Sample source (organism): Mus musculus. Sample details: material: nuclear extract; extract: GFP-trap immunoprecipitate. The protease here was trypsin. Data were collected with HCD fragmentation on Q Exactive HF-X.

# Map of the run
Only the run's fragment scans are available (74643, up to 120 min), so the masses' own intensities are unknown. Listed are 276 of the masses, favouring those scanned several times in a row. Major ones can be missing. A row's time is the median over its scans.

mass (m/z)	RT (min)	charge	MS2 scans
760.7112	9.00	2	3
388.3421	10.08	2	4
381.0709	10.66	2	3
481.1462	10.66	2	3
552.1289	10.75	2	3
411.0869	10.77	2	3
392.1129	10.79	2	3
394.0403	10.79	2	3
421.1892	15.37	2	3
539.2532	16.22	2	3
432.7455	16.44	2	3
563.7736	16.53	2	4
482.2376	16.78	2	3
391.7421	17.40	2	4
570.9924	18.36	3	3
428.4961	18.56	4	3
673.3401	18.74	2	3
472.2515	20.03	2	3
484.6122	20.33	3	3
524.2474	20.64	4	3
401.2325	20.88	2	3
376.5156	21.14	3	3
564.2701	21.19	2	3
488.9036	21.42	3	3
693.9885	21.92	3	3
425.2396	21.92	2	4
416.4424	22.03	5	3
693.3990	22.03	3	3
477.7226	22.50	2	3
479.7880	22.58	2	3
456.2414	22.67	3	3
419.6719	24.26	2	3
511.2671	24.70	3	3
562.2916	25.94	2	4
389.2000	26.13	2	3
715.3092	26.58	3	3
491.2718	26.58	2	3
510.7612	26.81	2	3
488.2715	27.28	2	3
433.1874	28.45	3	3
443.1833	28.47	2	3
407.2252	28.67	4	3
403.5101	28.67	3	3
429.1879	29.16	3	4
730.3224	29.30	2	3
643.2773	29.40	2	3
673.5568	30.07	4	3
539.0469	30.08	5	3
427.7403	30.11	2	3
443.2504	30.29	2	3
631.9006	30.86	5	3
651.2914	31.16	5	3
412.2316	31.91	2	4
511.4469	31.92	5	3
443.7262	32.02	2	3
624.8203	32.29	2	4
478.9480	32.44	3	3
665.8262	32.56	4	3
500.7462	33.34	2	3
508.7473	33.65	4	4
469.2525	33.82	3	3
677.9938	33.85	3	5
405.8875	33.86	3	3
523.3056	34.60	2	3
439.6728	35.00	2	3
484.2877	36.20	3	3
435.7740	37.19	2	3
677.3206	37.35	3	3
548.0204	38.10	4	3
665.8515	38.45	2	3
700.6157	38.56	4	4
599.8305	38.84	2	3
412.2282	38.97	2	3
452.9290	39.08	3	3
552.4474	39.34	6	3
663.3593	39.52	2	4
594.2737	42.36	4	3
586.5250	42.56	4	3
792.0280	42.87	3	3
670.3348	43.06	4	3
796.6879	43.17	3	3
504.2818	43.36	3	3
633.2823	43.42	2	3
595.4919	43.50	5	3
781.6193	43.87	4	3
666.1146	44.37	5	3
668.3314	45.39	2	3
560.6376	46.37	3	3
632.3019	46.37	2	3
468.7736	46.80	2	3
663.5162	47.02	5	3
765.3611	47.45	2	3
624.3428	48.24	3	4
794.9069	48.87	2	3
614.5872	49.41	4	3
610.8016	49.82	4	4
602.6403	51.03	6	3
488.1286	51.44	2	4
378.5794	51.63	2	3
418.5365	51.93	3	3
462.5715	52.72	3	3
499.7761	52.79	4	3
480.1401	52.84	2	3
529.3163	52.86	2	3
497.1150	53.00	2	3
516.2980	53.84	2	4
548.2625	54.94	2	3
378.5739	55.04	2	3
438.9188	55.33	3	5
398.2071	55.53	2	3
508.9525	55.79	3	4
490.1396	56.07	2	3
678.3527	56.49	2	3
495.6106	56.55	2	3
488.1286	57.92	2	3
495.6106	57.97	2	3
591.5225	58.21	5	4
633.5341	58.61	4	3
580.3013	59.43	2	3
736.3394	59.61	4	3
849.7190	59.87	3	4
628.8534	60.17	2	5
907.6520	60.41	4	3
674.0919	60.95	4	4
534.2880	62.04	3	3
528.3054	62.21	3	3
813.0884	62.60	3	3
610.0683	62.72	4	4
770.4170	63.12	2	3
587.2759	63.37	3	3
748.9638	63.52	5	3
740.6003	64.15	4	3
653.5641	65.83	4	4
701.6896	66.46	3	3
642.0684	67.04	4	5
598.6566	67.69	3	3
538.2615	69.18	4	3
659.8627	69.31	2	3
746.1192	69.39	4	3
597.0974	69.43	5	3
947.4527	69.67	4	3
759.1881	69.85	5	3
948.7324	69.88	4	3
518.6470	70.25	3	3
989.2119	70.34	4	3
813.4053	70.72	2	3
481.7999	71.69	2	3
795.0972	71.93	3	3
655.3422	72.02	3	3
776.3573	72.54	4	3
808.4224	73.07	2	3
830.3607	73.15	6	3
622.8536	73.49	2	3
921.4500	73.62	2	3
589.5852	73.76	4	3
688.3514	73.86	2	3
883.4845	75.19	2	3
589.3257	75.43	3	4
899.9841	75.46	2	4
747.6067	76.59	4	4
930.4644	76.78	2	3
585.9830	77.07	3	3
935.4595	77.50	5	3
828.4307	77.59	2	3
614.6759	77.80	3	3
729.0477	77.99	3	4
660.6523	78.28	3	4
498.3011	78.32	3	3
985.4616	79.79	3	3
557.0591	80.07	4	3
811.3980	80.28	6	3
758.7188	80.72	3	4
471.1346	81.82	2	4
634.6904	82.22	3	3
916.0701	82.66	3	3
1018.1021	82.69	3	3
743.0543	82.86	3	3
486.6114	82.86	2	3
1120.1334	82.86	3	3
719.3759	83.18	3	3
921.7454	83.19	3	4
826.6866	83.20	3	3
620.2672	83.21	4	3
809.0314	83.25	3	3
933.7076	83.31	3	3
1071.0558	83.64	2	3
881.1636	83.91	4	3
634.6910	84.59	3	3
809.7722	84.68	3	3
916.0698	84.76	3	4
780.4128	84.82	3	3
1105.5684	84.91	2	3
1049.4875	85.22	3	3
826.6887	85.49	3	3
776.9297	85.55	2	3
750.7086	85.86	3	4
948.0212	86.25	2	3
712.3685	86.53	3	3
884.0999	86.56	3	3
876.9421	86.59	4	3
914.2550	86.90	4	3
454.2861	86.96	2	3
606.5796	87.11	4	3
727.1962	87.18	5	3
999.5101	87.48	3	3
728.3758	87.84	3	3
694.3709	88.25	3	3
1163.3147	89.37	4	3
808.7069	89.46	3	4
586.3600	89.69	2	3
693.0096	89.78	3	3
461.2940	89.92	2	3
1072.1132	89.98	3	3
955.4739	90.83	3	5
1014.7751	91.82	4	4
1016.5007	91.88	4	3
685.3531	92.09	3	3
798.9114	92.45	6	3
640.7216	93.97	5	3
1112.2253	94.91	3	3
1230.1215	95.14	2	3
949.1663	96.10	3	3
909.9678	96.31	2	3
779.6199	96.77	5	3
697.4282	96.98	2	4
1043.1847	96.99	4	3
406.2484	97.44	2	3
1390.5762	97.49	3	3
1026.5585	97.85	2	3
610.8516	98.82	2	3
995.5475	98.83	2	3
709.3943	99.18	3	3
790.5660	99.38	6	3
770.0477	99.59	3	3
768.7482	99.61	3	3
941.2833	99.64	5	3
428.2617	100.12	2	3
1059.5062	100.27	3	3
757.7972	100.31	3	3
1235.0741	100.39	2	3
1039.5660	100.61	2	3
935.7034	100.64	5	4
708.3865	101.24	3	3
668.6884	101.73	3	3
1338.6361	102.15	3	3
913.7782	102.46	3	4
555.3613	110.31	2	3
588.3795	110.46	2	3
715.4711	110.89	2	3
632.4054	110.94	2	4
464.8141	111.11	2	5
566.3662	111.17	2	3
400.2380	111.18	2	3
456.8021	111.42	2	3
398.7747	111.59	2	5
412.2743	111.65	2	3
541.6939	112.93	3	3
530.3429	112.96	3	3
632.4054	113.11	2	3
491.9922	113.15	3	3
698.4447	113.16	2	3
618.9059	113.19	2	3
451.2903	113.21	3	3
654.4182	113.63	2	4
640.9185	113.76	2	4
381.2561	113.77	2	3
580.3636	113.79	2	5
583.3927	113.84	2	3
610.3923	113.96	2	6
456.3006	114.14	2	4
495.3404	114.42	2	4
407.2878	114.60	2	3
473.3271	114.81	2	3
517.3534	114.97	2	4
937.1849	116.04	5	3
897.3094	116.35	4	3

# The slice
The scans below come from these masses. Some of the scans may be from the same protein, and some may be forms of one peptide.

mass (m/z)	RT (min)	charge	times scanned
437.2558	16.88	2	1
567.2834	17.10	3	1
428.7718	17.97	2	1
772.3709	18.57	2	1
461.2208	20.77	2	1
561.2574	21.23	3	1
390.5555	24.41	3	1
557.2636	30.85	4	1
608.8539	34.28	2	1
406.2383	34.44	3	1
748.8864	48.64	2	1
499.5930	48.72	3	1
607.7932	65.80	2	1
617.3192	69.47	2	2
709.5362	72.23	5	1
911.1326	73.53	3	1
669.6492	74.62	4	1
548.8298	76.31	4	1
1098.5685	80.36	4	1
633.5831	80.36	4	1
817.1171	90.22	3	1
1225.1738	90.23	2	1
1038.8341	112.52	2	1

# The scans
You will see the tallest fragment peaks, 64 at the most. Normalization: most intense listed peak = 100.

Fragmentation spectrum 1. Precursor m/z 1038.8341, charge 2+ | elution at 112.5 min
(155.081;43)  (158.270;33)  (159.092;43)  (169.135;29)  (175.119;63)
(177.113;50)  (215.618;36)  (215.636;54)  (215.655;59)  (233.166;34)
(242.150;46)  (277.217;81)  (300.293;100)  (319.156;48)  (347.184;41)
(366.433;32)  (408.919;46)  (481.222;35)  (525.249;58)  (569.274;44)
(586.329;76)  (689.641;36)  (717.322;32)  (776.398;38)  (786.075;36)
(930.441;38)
Labelled peaks: no ion series assigned
Candidate: unidentified

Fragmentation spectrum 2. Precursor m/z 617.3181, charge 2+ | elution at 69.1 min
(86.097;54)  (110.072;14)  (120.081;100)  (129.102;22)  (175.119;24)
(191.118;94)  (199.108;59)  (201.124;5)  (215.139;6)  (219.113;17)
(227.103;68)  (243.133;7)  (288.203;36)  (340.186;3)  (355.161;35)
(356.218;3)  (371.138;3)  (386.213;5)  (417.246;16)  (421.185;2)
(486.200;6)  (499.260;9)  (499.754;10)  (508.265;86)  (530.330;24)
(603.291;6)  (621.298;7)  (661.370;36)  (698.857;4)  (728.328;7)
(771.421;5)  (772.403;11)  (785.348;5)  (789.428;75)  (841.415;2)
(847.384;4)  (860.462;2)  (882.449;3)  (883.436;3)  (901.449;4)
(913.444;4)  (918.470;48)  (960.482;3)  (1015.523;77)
Labelled peaks: 120.081 [imm(F)], 191.118 [a2], 508.265 [y8^2], 1015.523 [y8], 789.428 [y6], 227.103 [int(PE)], 199.108 [int(PE-CO)], 86.097 [imm(L/I)], 918.470 [y7], 288.203 [y2], 661.370 [y5], 355.161 [int(PEQ)], 530.330 [y4], 175.119 [y1], 219.113 [b2], 417.246 [y3], 772.403 [y6-NH3], 499.754 [y8-NH3^2], 499.260 [y8-H2O^2], 243.133 [int(LE)], 486.200 [int(PEQM)], 215.139 [int(LE-CO)], 386.213 [y6-H2O^2], 771.421 [y6-H2O], 901.449 [y7-NH3], 356.218 [int(LEL)]
Candidate: AFPEQMLELR 99%
Likely co-fragmented peptide: DPAHTVPELIELLQKGDGNAHSK (4+), giving 421.185 [b4], 621.298 [b6], 728.328 [y7], 913.444 [y9], 960.482 [b9]

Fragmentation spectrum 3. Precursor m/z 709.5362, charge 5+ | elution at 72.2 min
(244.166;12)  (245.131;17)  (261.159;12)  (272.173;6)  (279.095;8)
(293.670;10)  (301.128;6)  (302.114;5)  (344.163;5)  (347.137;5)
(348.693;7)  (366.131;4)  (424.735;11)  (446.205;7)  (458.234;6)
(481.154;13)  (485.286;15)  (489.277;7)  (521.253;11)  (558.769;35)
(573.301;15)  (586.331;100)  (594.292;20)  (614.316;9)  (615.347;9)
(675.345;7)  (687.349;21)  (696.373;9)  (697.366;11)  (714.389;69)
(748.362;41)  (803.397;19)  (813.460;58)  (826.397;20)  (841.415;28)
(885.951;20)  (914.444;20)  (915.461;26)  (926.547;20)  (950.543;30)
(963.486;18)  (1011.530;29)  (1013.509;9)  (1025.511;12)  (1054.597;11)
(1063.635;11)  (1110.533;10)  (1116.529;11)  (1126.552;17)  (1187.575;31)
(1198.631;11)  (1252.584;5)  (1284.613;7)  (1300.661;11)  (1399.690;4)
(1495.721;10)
Labelled peaks: 748.362 [y13^2], 914.444 [y16^2], 803.397 [y14-H2O^2], 963.486 [y8], 1126.552 [y9], 245.131 [b2], 573.301 [y5], 244.166 [y2], 424.735 [y7^2], 1495.721 [y13], 1284.613 [y11]
Candidate: MLSDYDWINAEKHLFGQPNSAYDFKTNNPK 90%

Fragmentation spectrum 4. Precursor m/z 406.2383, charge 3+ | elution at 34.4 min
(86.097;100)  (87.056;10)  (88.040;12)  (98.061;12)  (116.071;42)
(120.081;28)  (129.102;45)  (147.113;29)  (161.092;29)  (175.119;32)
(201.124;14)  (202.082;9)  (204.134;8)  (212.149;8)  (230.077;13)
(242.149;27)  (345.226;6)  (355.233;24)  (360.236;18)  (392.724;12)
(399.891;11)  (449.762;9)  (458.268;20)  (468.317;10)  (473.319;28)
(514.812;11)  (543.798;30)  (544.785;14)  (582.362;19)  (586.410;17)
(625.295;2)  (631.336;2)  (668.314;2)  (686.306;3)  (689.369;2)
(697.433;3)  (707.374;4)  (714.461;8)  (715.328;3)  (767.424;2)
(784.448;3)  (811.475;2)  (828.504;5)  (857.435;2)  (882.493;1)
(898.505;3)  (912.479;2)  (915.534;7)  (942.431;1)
Labelled peaks: 86.097 [imm(L/I)], 129.102 [y1-H2O], 161.092 [a2], 147.113 [y1], 473.319 [y4], 242.149 [int(QL)], 355.233 [int(QLL)], 458.268 [y8^2], 360.236 [y3], 201.124 [int(LS)], 514.812 [y9^2], 87.056 [imm(N)], 449.762 [y8-NH3^2], 202.082 [int(SN)], 714.461 [y6], 915.534 [y8], 828.504 [y7], 898.505 [y8-NH3], 697.433 [y6-NH3], 811.475 [y7-NH3]
Candidate: STLSNQLLGRK 99%

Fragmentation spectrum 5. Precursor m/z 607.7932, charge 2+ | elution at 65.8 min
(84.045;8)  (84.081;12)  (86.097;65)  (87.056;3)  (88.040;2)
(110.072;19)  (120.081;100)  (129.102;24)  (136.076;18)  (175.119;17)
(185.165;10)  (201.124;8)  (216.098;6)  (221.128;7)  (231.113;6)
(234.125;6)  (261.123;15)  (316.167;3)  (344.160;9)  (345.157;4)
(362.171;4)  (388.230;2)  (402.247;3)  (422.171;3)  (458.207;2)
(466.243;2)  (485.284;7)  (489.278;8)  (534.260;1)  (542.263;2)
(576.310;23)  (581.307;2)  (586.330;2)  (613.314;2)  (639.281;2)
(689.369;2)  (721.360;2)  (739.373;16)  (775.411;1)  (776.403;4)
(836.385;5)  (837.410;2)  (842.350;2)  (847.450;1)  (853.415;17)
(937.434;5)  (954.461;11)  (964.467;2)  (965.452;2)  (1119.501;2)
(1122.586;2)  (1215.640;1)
Labelled peaks: 120.081 [imm(F)], 86.097 [imm(L/I)], 576.310 [y5], 136.076 [imm(Y)], 853.415 [y7], 175.119 [y1], 739.373 [y6], 261.123 [b2], 954.461 [y8], 344.160 [b3-H2O], 201.124 [int(SL)], 489.278 [y4], 216.098 [int(TN)], 937.434 [y8-NH3], 836.385 [y7-NH3], 362.171 [b3], 87.056 [imm(N)], 402.247 [y3], 458.207 [b4-H2O], 639.281 [b5], 542.263 [y9-H2O^2], 721.360 [y6-H2O]
Candidate: (ac)-AFTNYSSLNR 99%

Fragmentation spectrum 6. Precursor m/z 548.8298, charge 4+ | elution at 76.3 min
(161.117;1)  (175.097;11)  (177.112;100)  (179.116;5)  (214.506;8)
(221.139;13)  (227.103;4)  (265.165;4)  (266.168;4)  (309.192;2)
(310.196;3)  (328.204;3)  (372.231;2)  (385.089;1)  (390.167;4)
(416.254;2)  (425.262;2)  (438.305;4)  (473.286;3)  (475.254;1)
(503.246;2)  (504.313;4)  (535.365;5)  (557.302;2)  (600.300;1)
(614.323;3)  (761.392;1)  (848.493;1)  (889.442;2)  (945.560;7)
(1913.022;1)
Labelled peaks: 945.560 [y8], 535.365 [b5], 438.305 [b4], 473.286 [y8^2], 425.262 [y3], 848.493 [y7]
Candidate: KVPIPPIPEYLPPVNLIHR 90%

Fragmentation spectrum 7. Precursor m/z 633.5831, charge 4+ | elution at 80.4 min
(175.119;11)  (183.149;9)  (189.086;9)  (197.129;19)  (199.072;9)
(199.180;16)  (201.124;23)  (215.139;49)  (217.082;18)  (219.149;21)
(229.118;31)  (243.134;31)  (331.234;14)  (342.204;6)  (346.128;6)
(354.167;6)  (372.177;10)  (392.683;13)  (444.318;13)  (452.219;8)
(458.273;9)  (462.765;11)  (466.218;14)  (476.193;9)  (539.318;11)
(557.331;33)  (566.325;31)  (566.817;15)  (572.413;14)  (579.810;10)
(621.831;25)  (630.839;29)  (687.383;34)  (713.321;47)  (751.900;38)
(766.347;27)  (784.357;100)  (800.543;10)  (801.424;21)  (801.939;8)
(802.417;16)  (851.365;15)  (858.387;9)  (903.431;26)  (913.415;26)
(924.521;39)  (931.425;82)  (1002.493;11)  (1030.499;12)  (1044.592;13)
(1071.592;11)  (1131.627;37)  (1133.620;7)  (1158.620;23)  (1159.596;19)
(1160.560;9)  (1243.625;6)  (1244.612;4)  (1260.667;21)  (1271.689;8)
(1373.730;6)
Labelled peaks: 924.521 [y7], 557.331 [b5], 1158.620 [y9], 802.417 [b7], 462.765 [y7^2], 1071.592 [y8], 539.318 [b5-H2O], 579.810 [y9^2]
Candidate: KELSVMNSEELISFPLKEYFK 90%

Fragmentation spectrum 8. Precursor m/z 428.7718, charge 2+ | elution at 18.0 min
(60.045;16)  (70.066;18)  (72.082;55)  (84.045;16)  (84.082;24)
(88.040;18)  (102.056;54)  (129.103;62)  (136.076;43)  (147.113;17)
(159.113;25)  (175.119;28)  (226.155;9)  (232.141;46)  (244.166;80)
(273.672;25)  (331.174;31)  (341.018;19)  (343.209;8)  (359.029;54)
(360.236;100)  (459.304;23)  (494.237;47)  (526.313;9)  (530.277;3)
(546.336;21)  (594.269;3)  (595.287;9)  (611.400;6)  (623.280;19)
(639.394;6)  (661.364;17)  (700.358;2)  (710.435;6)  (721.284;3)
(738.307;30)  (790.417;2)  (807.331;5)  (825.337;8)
Labelled peaks: 360.236 [y3], 72.082 [imm(V)], 232.141 [y2], 175.119 [y1], 84.082 [imm(K-NH3)], 70.066 [imm(P)], 226.155 [b2], 343.209 [y3-NH3], 710.435 [y7-H2O]
Candidate: KPAVTKGR 50% or RPKSGIAK 10%
More than one peptide fits the precursor and some of the fragments.

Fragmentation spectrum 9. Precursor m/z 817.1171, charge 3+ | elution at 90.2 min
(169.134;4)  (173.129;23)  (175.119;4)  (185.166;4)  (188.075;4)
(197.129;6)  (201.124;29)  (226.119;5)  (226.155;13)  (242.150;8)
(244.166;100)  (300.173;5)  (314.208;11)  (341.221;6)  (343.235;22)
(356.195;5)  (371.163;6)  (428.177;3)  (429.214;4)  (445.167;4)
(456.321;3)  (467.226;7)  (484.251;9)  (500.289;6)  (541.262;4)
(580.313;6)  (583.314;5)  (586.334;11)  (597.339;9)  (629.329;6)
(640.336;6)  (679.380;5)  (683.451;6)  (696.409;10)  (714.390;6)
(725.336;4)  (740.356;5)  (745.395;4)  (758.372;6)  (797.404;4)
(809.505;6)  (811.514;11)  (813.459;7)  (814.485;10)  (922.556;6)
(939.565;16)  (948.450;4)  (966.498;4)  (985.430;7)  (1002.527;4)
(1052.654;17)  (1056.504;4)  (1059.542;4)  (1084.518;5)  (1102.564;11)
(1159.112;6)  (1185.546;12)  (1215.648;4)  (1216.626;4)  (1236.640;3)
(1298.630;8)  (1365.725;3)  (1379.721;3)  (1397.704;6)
Labelled peaks: 244.166 [y2], 201.124 [b2], 173.129 [a2], 343.235 [y3], 1052.654 [y9], 939.565 [y8], 226.155 [y2-H2O], 1185.546 [b11], 314.208 [b3], 811.514 [y7], 484.251 [int(IQQN)], 1298.630 [b12], 242.150 [int(IQ)], 341.221 [int(VIQ)], 758.372 [b6], 629.329 [b5], 500.289 [b4], 197.129 [int(VP)], 683.451 [y6], 1397.704 [b13], 300.173 [int(IW)], 356.195 [int(QNL)], 583.314 [int(PSGELV)], 740.356 [b6-H2O], 1056.504 [b10], 169.134 [int(VP-CO)], 429.214 [int(IWE)], 456.321 [y4]
Candidate: TVIWEEGPSGELVIQQNLLVPK 99%

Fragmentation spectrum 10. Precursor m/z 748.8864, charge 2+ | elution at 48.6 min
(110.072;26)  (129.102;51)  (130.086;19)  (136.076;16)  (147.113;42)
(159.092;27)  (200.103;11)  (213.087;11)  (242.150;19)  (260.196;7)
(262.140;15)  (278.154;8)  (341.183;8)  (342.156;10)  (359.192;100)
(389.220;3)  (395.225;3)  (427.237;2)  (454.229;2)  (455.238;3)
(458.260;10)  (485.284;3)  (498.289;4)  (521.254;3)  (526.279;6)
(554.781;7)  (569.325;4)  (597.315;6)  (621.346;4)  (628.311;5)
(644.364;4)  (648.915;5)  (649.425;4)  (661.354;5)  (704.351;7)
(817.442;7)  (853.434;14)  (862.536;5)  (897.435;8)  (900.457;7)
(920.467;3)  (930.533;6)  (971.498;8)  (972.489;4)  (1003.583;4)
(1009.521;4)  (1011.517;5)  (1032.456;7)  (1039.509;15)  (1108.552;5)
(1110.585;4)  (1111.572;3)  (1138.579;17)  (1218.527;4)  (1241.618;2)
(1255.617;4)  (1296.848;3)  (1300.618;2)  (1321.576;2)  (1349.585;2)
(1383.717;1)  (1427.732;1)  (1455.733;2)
Labelled peaks: 359.192 [y3], 129.102 [y1-H2O], 147.113 [y1], 159.092 [imm(W)], 110.072 [imm(H)], 242.150 [b2], 130.086 [y1-NH3], 1138.579 [b10], 1039.509 [b9], 262.140 [y2], 853.434 [b8], 213.087 [int(PD)], 200.103 [int(QA)], 458.260 [y4], 971.498 [y9], 341.183 [y3-H2O], 554.781 [y10^2], 900.457 [y8], 597.315 [b5], 526.279 [b4], 1011.517 [a9], 1108.552 [y10], 628.311 [y11^2], 1110.585 [a10], 1255.617 [y11], 389.220 [b3]
Candidate: LQFHAGQAWVPDK 99%

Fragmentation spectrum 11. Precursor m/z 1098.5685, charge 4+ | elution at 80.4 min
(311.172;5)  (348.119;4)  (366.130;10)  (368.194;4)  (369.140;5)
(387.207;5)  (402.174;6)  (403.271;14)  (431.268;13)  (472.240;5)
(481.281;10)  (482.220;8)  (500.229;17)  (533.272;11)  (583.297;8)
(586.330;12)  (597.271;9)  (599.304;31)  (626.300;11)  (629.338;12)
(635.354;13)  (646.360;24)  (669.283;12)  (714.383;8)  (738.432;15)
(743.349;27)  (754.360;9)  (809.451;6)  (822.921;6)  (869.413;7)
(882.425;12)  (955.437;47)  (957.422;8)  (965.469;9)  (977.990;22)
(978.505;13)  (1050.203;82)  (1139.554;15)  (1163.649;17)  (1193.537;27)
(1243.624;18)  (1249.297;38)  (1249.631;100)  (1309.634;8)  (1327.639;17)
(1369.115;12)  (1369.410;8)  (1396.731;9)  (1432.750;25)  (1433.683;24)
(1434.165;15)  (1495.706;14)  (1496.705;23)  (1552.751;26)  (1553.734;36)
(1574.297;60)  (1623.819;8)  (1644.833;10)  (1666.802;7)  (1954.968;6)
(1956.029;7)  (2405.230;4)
Labelled peaks: 1249.631 [y34^3 M+1], 1574.297 [y28^2], 955.437 [y8], 1249.297 [y34^3], 599.304 [int(PDSSLV)], 743.349 [y6], 1193.537 [y10], 1432.750 [y25^2], 646.360 [b6], 403.271 [a4], 431.268 [b4], 629.338 [b6-NH3], 597.271 [y10^2], 1623.819 [y29^2]
Candidate: ILGFSQPDSSLVPSVPAVSVHRDEQNLLLVHTPDMPENPR 60%

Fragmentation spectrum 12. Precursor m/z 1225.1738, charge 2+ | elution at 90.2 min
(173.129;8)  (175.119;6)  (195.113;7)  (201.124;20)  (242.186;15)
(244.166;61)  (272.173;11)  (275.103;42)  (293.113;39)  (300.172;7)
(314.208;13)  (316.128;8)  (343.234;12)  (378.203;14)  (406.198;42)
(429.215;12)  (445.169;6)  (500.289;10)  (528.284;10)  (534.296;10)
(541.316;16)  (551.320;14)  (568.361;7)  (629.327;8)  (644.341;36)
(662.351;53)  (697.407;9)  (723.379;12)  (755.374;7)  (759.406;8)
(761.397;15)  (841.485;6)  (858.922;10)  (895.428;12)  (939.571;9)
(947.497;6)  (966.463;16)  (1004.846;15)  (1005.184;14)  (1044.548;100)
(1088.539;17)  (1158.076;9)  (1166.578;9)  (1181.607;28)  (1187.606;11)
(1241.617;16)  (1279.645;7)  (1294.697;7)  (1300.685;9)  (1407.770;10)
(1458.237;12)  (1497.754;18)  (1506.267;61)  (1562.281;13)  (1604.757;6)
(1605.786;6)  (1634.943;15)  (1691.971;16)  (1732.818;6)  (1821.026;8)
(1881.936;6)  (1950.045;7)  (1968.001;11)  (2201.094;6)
The same neutral mass as scan 9, in a different charge state and at about the same time. The peaks in common include scan 9's b2, b3, b4, b5, y2, y3 and y8.
Labelled peaks: 244.166 [y2], 201.124 [b2], 1691.971 [y16], 1634.943 [y15], 314.208 [b3], 343.234 [y3], 500.289 [b4], 939.571 [y8], 629.327 [b5], 173.129 [a2], 1821.026 [y17], 1950.045 [y18]
Candidate: TVIWEEGPSGELVIQQNLLVPK 90%

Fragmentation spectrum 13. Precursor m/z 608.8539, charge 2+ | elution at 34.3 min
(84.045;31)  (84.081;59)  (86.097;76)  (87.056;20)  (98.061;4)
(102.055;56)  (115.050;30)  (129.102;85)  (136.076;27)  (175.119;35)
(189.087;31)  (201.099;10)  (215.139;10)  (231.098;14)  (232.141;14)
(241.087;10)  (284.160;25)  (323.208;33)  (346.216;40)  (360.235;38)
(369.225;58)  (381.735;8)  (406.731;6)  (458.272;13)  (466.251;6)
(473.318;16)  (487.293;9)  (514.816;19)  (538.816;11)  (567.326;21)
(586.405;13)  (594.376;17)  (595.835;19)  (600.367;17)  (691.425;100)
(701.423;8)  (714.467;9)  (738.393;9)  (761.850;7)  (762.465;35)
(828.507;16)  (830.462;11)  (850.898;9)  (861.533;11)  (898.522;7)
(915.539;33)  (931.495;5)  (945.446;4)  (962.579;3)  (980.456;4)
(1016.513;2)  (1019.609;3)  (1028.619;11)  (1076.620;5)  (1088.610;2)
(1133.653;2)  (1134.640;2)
Same neutral mass as scan 4, at another charge and at about the same time. The peaks in common include scan 4's y3, y4, y6, y7, y8, y8^2 and y9^2.
Labelled peaks: 129.102 [y1-H2O], 86.097 [imm(L/I)], 84.081 [imm(K-NH3)], 360.235 [y3], 915.539 [y8], 84.045 [imm(Q-NH3)], 189.087 [b2], 284.160 [b3-H2O], 87.056 [imm(N)], 514.816 [y9^2], 828.507 [y7], 473.318 [y4], 586.405 [y5], 458.272 [y8^2], 1028.619 [y9], 714.467 [y6], 898.522 [y8-NH3]
Candidate: STLSNQLLGRK 99%
Likely co-fragmented peptide: KVASTLTEEGGGGGGGGGTVAPPKPPR (4+), giving 175.119 [y1], 369.225 [y3], 594.376 [y5], 691.425 [y6], 701.423 [b7], 762.465 [y7], 830.462 [b8], 861.533 [y8], 962.579 [y9], 1076.620 [y11]

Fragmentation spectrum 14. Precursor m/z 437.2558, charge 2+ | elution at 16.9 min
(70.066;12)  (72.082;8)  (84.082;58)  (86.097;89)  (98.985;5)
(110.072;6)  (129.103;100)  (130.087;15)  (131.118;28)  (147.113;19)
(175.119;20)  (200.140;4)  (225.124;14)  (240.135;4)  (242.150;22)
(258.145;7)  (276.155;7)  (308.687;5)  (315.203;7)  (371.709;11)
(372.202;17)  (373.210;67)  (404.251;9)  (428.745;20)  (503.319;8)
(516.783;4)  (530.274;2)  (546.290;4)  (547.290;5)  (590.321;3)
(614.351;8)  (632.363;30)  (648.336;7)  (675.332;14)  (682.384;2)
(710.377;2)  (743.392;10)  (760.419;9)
Labelled peaks: 129.103 [y1-H2O], 86.097 [imm(L/I)], 84.082 [imm(K-NH3)], 632.363 [y5], 242.150 [b2], 428.745 [parent-NH3^2], 147.113 [y1], 372.202 [y6-NH3^2], 130.087 [y1-NH3], 225.124 [b2-NH3], 371.709 [y6-H2O^2], 743.392 [y6-NH3], 760.419 [y6], 404.251 [y3], 614.351 [y5-H2O], 503.319 [y4], 72.082 [imm(V)], 258.145 [y2-H2O], 276.155 [y2], 710.377 [b6-NH3]
Candidate: LQEVKEK 99%

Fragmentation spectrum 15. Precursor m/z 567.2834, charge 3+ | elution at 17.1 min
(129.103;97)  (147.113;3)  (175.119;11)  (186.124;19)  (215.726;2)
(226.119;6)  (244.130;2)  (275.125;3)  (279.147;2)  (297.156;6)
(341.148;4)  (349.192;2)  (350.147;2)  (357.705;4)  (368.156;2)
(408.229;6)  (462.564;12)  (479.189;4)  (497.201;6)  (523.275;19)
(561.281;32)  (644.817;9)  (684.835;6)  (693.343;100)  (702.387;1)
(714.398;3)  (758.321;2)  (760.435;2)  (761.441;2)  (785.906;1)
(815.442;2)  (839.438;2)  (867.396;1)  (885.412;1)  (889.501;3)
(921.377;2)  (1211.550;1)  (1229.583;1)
Labelled peaks: 693.343 [y12^2], 561.281 [parent-H2O^3], 186.124 [int(GK)], 523.275 [y9^2], 462.564 [y12^3], 175.119 [y1], 644.817 [y11^2], 226.119 [int(PQ)], 297.156 [b3-H2O], 684.835 [y12-NH3^2], 408.229 [y7^2], 357.705 [y6^2], 341.148 [int(PQD)], 714.398 [y6], 349.192 [y6-NH3^2], 815.442 [y7], 785.906 [y14^2], 867.396 [b8-H2O]
Candidate: EGKPQDTETPGQTRR 99%

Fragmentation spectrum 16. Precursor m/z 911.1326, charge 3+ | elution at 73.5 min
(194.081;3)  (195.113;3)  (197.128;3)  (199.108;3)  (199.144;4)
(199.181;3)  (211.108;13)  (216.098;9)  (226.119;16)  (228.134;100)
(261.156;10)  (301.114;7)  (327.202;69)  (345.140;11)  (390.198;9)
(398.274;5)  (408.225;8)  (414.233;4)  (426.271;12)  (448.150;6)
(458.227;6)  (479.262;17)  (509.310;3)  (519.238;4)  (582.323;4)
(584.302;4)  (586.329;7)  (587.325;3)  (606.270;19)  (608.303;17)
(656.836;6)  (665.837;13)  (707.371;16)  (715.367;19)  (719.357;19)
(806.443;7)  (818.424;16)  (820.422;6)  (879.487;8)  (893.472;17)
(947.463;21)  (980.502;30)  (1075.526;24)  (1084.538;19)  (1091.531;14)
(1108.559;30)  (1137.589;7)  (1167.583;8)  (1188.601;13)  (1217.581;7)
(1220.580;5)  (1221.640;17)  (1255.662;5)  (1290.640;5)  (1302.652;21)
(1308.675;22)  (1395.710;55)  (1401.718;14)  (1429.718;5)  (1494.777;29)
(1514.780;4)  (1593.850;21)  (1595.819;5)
Labelled peaks: 1075.526 [y9], 1302.652 [y11], 947.463 [y8], 606.270 [y5], 715.367 [b7], 719.357 [y6], 818.424 [y7], 1401.718 [y12], 665.837 [b12^2], 1188.601 [y10], 345.140 [b4], 390.198 [y3], 216.098 [b3], 1137.589 [y19^2], 1217.581 [b11], 820.422 [b15-NH3^2], 458.227 [b5], 656.836 [b12-H2O^2], 1429.718 [b13], 519.238 [y4]
Candidate: SAGELKEMQDKIVNLQEVLSENEK 99%
Likely co-fragmented peptide: VQVVSSLQSSVVEAFNK (2+), giving 228.134 [b2], 261.156 [y2], 327.202 [b3], 408.225 [y3], 426.271 [b4], 479.262 [y4], 608.303 [y5], 707.371 [y6], 806.443 [y7], 893.472 [y8], 980.502 [y9], 1108.559 [y10], 1221.640 [y11], 1308.675 [y12], 1395.710 [y13], 1494.777 [y14], 1593.850 [y15]

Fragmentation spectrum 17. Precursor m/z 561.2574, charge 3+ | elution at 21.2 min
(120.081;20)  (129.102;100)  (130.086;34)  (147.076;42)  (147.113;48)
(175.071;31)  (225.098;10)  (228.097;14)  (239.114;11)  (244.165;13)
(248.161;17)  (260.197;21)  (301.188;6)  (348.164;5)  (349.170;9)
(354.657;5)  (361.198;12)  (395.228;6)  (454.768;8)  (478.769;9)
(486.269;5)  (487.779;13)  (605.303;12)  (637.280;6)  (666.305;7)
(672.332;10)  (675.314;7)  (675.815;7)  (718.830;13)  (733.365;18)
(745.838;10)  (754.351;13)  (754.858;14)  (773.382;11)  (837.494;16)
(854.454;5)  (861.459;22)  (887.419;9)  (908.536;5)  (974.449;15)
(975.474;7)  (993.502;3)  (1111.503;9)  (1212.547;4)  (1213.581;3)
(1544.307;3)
Labelled peaks: 129.102 [y1-H2O], 147.113 [y1], 147.076 [a2], 130.086 [y1-NH3], 175.071 [b2], 120.081 [imm(F)], 248.161 [y2], 974.449 [y8], 754.858 [y13^2 M+1], 228.097 [b3-H2O], 754.351 [y13^2], 718.830 [y12^2], 239.114 [int(HT)], 773.382 [y6], 745.838 [y13-NH3^2], 225.098 [int(SH)], 672.332 [y5], 887.419 [y7], 1111.503 [y9], 666.305 [y11-H2O^2], 675.815 [y11^2 M+1], 675.314 [y11^2], 395.228 [y3], 354.657 [b7^2], 1212.547 [y10]
Candidate: SSASHTHSNTYNFTK 99%

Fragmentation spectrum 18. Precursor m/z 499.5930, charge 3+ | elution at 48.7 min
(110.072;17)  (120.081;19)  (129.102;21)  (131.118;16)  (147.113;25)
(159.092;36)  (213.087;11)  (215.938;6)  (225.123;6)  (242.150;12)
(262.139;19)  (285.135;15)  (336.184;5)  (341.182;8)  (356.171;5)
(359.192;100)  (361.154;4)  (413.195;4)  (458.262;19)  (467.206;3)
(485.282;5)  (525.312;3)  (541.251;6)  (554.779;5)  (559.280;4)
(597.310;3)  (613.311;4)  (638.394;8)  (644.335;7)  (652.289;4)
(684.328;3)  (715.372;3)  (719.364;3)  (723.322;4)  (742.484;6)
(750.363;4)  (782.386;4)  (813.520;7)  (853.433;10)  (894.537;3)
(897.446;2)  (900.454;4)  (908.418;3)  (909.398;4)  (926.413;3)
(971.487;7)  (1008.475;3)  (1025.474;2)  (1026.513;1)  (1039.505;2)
The same neutral mass as scan 10, at another charge and at about the same time. The peaks in common include that scan's b9, y1, y2, y3, y4, y8, y9 and y10^2.
Labelled peaks: 359.192 [y3], 159.092 [imm(W)], 147.113 [y1], 129.102 [y1-H2O], 120.081 [imm(F)], 262.139 [y2], 458.262 [y4], 110.072 [imm(H)], 285.135 [int(FH)], 242.150 [b2], 213.087 [int(PD)], 853.433 [b8], 341.182 [y3-H2O], 644.335 [y5], 971.487 [y9], 225.123 [b2-NH3], 554.779 [y10^2], 356.171 [int(FHA)], 782.386 [b7], 900.454 [y8], 413.195 [int(QFH)], 597.310 [b5], 715.372 [y6], 1039.505 [b9]
Candidate: LQFHAGQAWVPDK 99%

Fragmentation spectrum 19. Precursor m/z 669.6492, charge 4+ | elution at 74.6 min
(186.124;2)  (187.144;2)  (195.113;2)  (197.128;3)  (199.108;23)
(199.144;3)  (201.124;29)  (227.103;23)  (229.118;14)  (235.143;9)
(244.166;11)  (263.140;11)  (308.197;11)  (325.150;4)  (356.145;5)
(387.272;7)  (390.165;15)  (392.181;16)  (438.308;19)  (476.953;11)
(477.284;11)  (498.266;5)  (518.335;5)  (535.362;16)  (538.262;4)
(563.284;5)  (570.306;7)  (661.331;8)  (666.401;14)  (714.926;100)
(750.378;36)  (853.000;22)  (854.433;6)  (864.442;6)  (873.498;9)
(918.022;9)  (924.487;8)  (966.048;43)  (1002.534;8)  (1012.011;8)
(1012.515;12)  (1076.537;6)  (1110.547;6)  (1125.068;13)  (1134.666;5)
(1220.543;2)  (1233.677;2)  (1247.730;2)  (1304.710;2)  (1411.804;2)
Relative to scan 6, the neutral mass is about 483.28 Da heavier. The peaks in common include that scan's b4 and b5. Moved by the same mass, divided by the ion's charge: that scan's y8^2 to 714.926 (y12^2 here).
Labelled peaks: 714.926 [y12^2], 966.048 [y16^2], 199.108 [int(PE-CO)], 227.103 [int(PE)], 853.000 [y14^2], 438.308 [b4], 535.362 [b5], 390.165 [int(PEY)], 666.401 [y11^2], 308.197 [b3-NH3], 477.284 [y12^3 M+1], 476.953 [y12^3], 387.272 [y3], 518.335 [b5-NH3], 1134.666 [b10], 197.128 [int(VP)], 1247.730 [b11], 195.113 [int(PP)]
Candidate: KVPIPPIPEYLPPVNLIHRDVLR 90%

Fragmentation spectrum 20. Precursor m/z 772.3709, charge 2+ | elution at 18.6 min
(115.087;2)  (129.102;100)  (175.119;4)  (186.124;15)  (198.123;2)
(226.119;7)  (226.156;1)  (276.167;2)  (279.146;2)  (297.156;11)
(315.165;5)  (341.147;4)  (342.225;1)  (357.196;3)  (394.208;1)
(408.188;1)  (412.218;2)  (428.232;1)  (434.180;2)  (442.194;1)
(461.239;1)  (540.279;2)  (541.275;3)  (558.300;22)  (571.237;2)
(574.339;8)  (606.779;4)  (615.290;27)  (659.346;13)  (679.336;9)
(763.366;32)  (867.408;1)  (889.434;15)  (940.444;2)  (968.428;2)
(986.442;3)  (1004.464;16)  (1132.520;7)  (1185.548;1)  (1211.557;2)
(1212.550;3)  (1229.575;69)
Against scan 15, this peptide measures about 156.10 Da lighter. Shared peaks include scan 15's y1. Moved by the same mass, divided by the ion's charge: scan 15's y6 to 558.300 (y5 here), y7 to 659.346 (y6 here), y12^2 to 615.290 (y11^2 here).
Labelled peaks: 1229.575 [y11], 763.366 [parent-H2O^2], 615.290 [y11^2], 558.300 [y5], 1004.464 [y9], 889.434 [y8], 186.124 [int(GK)], 659.346 [y6], 297.156 [b3-H2O], 679.336 [y12^2], 226.119 [int(PQ)], 1132.520 [y10], 315.165 [b3], 175.119 [y1], 341.147 [int(PQD)], 606.779 [y11-NH3^2], 1212.550 [y11-NH3], 541.275 [y5-NH3], 986.442 [b9], 571.237 [int(PQDTE)], 540.279 [b5], 198.123 [int(PQ-CO)], 276.167 [y2], 968.428 [b9-H2O], 412.218 [b4], 1211.557 [y11-H2O], 394.208 [b4-H2O], 442.194 [int(PQDT)], 226.156 [int(KP)]
Candidate: EGKPQDTETPGQTR 99%

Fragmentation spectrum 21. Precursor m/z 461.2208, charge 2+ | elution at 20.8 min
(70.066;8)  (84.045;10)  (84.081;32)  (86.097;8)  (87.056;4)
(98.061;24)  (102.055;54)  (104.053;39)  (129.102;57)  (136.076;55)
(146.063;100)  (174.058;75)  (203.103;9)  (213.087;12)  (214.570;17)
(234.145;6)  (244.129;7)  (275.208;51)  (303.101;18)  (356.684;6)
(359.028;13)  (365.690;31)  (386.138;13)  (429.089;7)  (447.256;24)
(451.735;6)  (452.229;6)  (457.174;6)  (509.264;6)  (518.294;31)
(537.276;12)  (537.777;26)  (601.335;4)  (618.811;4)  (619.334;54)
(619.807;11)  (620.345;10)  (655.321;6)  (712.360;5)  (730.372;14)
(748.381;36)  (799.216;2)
Labelled peaks: 146.063 [a1], 174.058 [b1], 129.102 [y1-H2O], 102.055 [imm(E)], 275.208 [y2], 104.053 [imm(M)], 748.381 [y7], 84.081 [imm(K-NH3)], 365.690 [y7-H2O^2], 518.294 [y5], 447.256 [y4], 303.101 [b2], 730.372 [y7-H2O], 386.138 [b3-H2O], 84.045 [imm(E-H2O)], 244.129 [int(DK)], 457.174 [b4-H2O], 601.335 [y6-H2O]
Candidate: (ac)-METAGDKK 99%

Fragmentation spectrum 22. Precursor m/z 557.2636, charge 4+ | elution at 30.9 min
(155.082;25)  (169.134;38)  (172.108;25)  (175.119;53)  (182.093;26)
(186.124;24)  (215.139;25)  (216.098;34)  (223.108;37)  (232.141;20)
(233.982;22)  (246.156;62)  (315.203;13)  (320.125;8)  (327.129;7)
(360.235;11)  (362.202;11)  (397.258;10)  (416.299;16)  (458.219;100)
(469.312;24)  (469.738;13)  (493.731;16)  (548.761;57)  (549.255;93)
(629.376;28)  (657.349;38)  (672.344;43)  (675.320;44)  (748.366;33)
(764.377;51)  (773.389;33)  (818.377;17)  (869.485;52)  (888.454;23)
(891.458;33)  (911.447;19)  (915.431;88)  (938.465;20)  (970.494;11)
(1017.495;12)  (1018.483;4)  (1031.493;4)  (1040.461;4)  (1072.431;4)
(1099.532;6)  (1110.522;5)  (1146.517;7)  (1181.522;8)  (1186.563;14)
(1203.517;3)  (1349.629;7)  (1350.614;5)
Labelled peaks: 764.377 [y13-H2O^2], 675.320 [y11^2], 216.098 [b2], 773.389 [y13^2], 1186.563 [y10], 970.494 [y8], 397.258 [y3], 1349.629 [y11], 1099.532 [y9], 1040.461 [b9]
Candidate: SQNTSYPVYSENTDDKHLK 90%

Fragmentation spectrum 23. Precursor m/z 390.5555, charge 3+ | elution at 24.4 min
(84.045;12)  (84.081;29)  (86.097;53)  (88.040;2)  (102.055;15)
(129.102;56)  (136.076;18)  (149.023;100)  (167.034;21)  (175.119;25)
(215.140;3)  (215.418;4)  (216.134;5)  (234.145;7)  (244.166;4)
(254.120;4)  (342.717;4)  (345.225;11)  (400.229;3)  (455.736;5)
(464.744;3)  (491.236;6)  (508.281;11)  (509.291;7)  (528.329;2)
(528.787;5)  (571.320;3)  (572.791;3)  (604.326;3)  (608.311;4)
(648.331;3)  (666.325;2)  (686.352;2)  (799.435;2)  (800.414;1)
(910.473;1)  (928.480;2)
Labelled peaks: 129.102 [y1-H2O], 86.097 [imm(L/I)], 84.081 [imm(K-NH3)], 102.055 [imm(E)], 84.045 [imm(E-H2O)], 234.145 [y2], 455.736 [y8-H2O^2], 216.134 [y2-H2O], 528.787 [y9^2], 464.744 [y8^2], 571.320 [y5], 928.480 [y8], 799.435 [y7], 686.352 [y6], 88.040 [imm(D)], 910.473 [y8-H2O]
Candidate: IKELDHSISK 99%

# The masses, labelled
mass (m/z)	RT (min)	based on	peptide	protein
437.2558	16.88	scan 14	LQEVKEK	Smc2
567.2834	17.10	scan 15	EGKPQDTETPGQTRR	Dppa4
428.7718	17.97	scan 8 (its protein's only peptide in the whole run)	KPAVTKGR (uncertain)	Tram1, if the peptide is right (rests on one peptide)
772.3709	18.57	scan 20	EGKPQDTETPGQTR	Dppa4
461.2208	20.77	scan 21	(ac)-METAGDKK	Dppa4
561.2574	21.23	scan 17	SSASHTHSNTYNFTK	Apc
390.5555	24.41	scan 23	IKELDHSISK	Smc2
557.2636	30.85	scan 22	SQNTSYPVYSENTDDKHLK	Apc
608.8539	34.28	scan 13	STLSNQLLGRK	Eral1
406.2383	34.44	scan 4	STLSNQLLGRK	Eral1
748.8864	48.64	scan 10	LQFHAGQAWVPDK	Dppa4
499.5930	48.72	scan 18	LQFHAGQAWVPDK	Dppa4
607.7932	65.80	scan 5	(ac)-AFTNYSSLNR	Morc2a
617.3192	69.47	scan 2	AFPEQMLELR	Dppa4
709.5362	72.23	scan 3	MLSDYDWINAEKHLFGQPNSAYDFKTNNPK	Smc2
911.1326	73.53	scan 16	SAGELKEMQDKIVNLQEVLSENEK	Smc2
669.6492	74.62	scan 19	KVPIPPIPEYLPPVNLIHRDVLR	Dppa4
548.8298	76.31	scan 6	KVPIPPIPEYLPPVNLIHR	Dppa4
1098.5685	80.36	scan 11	ILGFSQPDSSLVPSVPAVSVHRDEQNLLLVHTPDMPENPR (uncertain)	Eral1, if the peptide is right
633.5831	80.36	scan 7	KELSVMNSEELISFPLKEYFK	Morc2a
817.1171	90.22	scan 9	TVIWEEGPSGELVIQQNLLVPK	Eral1
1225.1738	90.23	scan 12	TVIWEEGPSGELVIQQNLLVPK	Eral1
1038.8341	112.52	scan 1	not assigned	-

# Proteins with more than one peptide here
- Scans 2, 6, 10, 15, 18, 19, 20 and 21: 7 peptides of Developmental pluripotency-associated protein 4 (Dppa4, Q8CCG4). These scans cover residues 1-8, 53-90, 115-124 and 242-254 of its 296 residues.
- Scans 3, 14, 16 and 23: 4 peptides of Structural maintenance of chromosomes protein 2 (Smc2, Q8CG48). These scans cover residues 249-272, 910-919, 934-963 and 972-978 of its 1191 residues.
- Scans 4, 9, 12 and 13: 2 peptides of GTPase Era, mitochondrial (Eral1, Q9CZU4). These scans cover residues 127-137 and 372-393 of its 437 residues. Scan 11 may belong here too.
- Scans 5 and 7: 2 peptides of ATPase MORC2A (Morc2a, Q69ZX6). These scans cover residues 2-11 and 930-950 of its 1030 residues.
- Scans 17 and 22: 2 peptides of Adenomatous polyposis coli protein (Apc, Q61315). These scans cover residues 923-937 and 1068-1086 of its 2845 residues.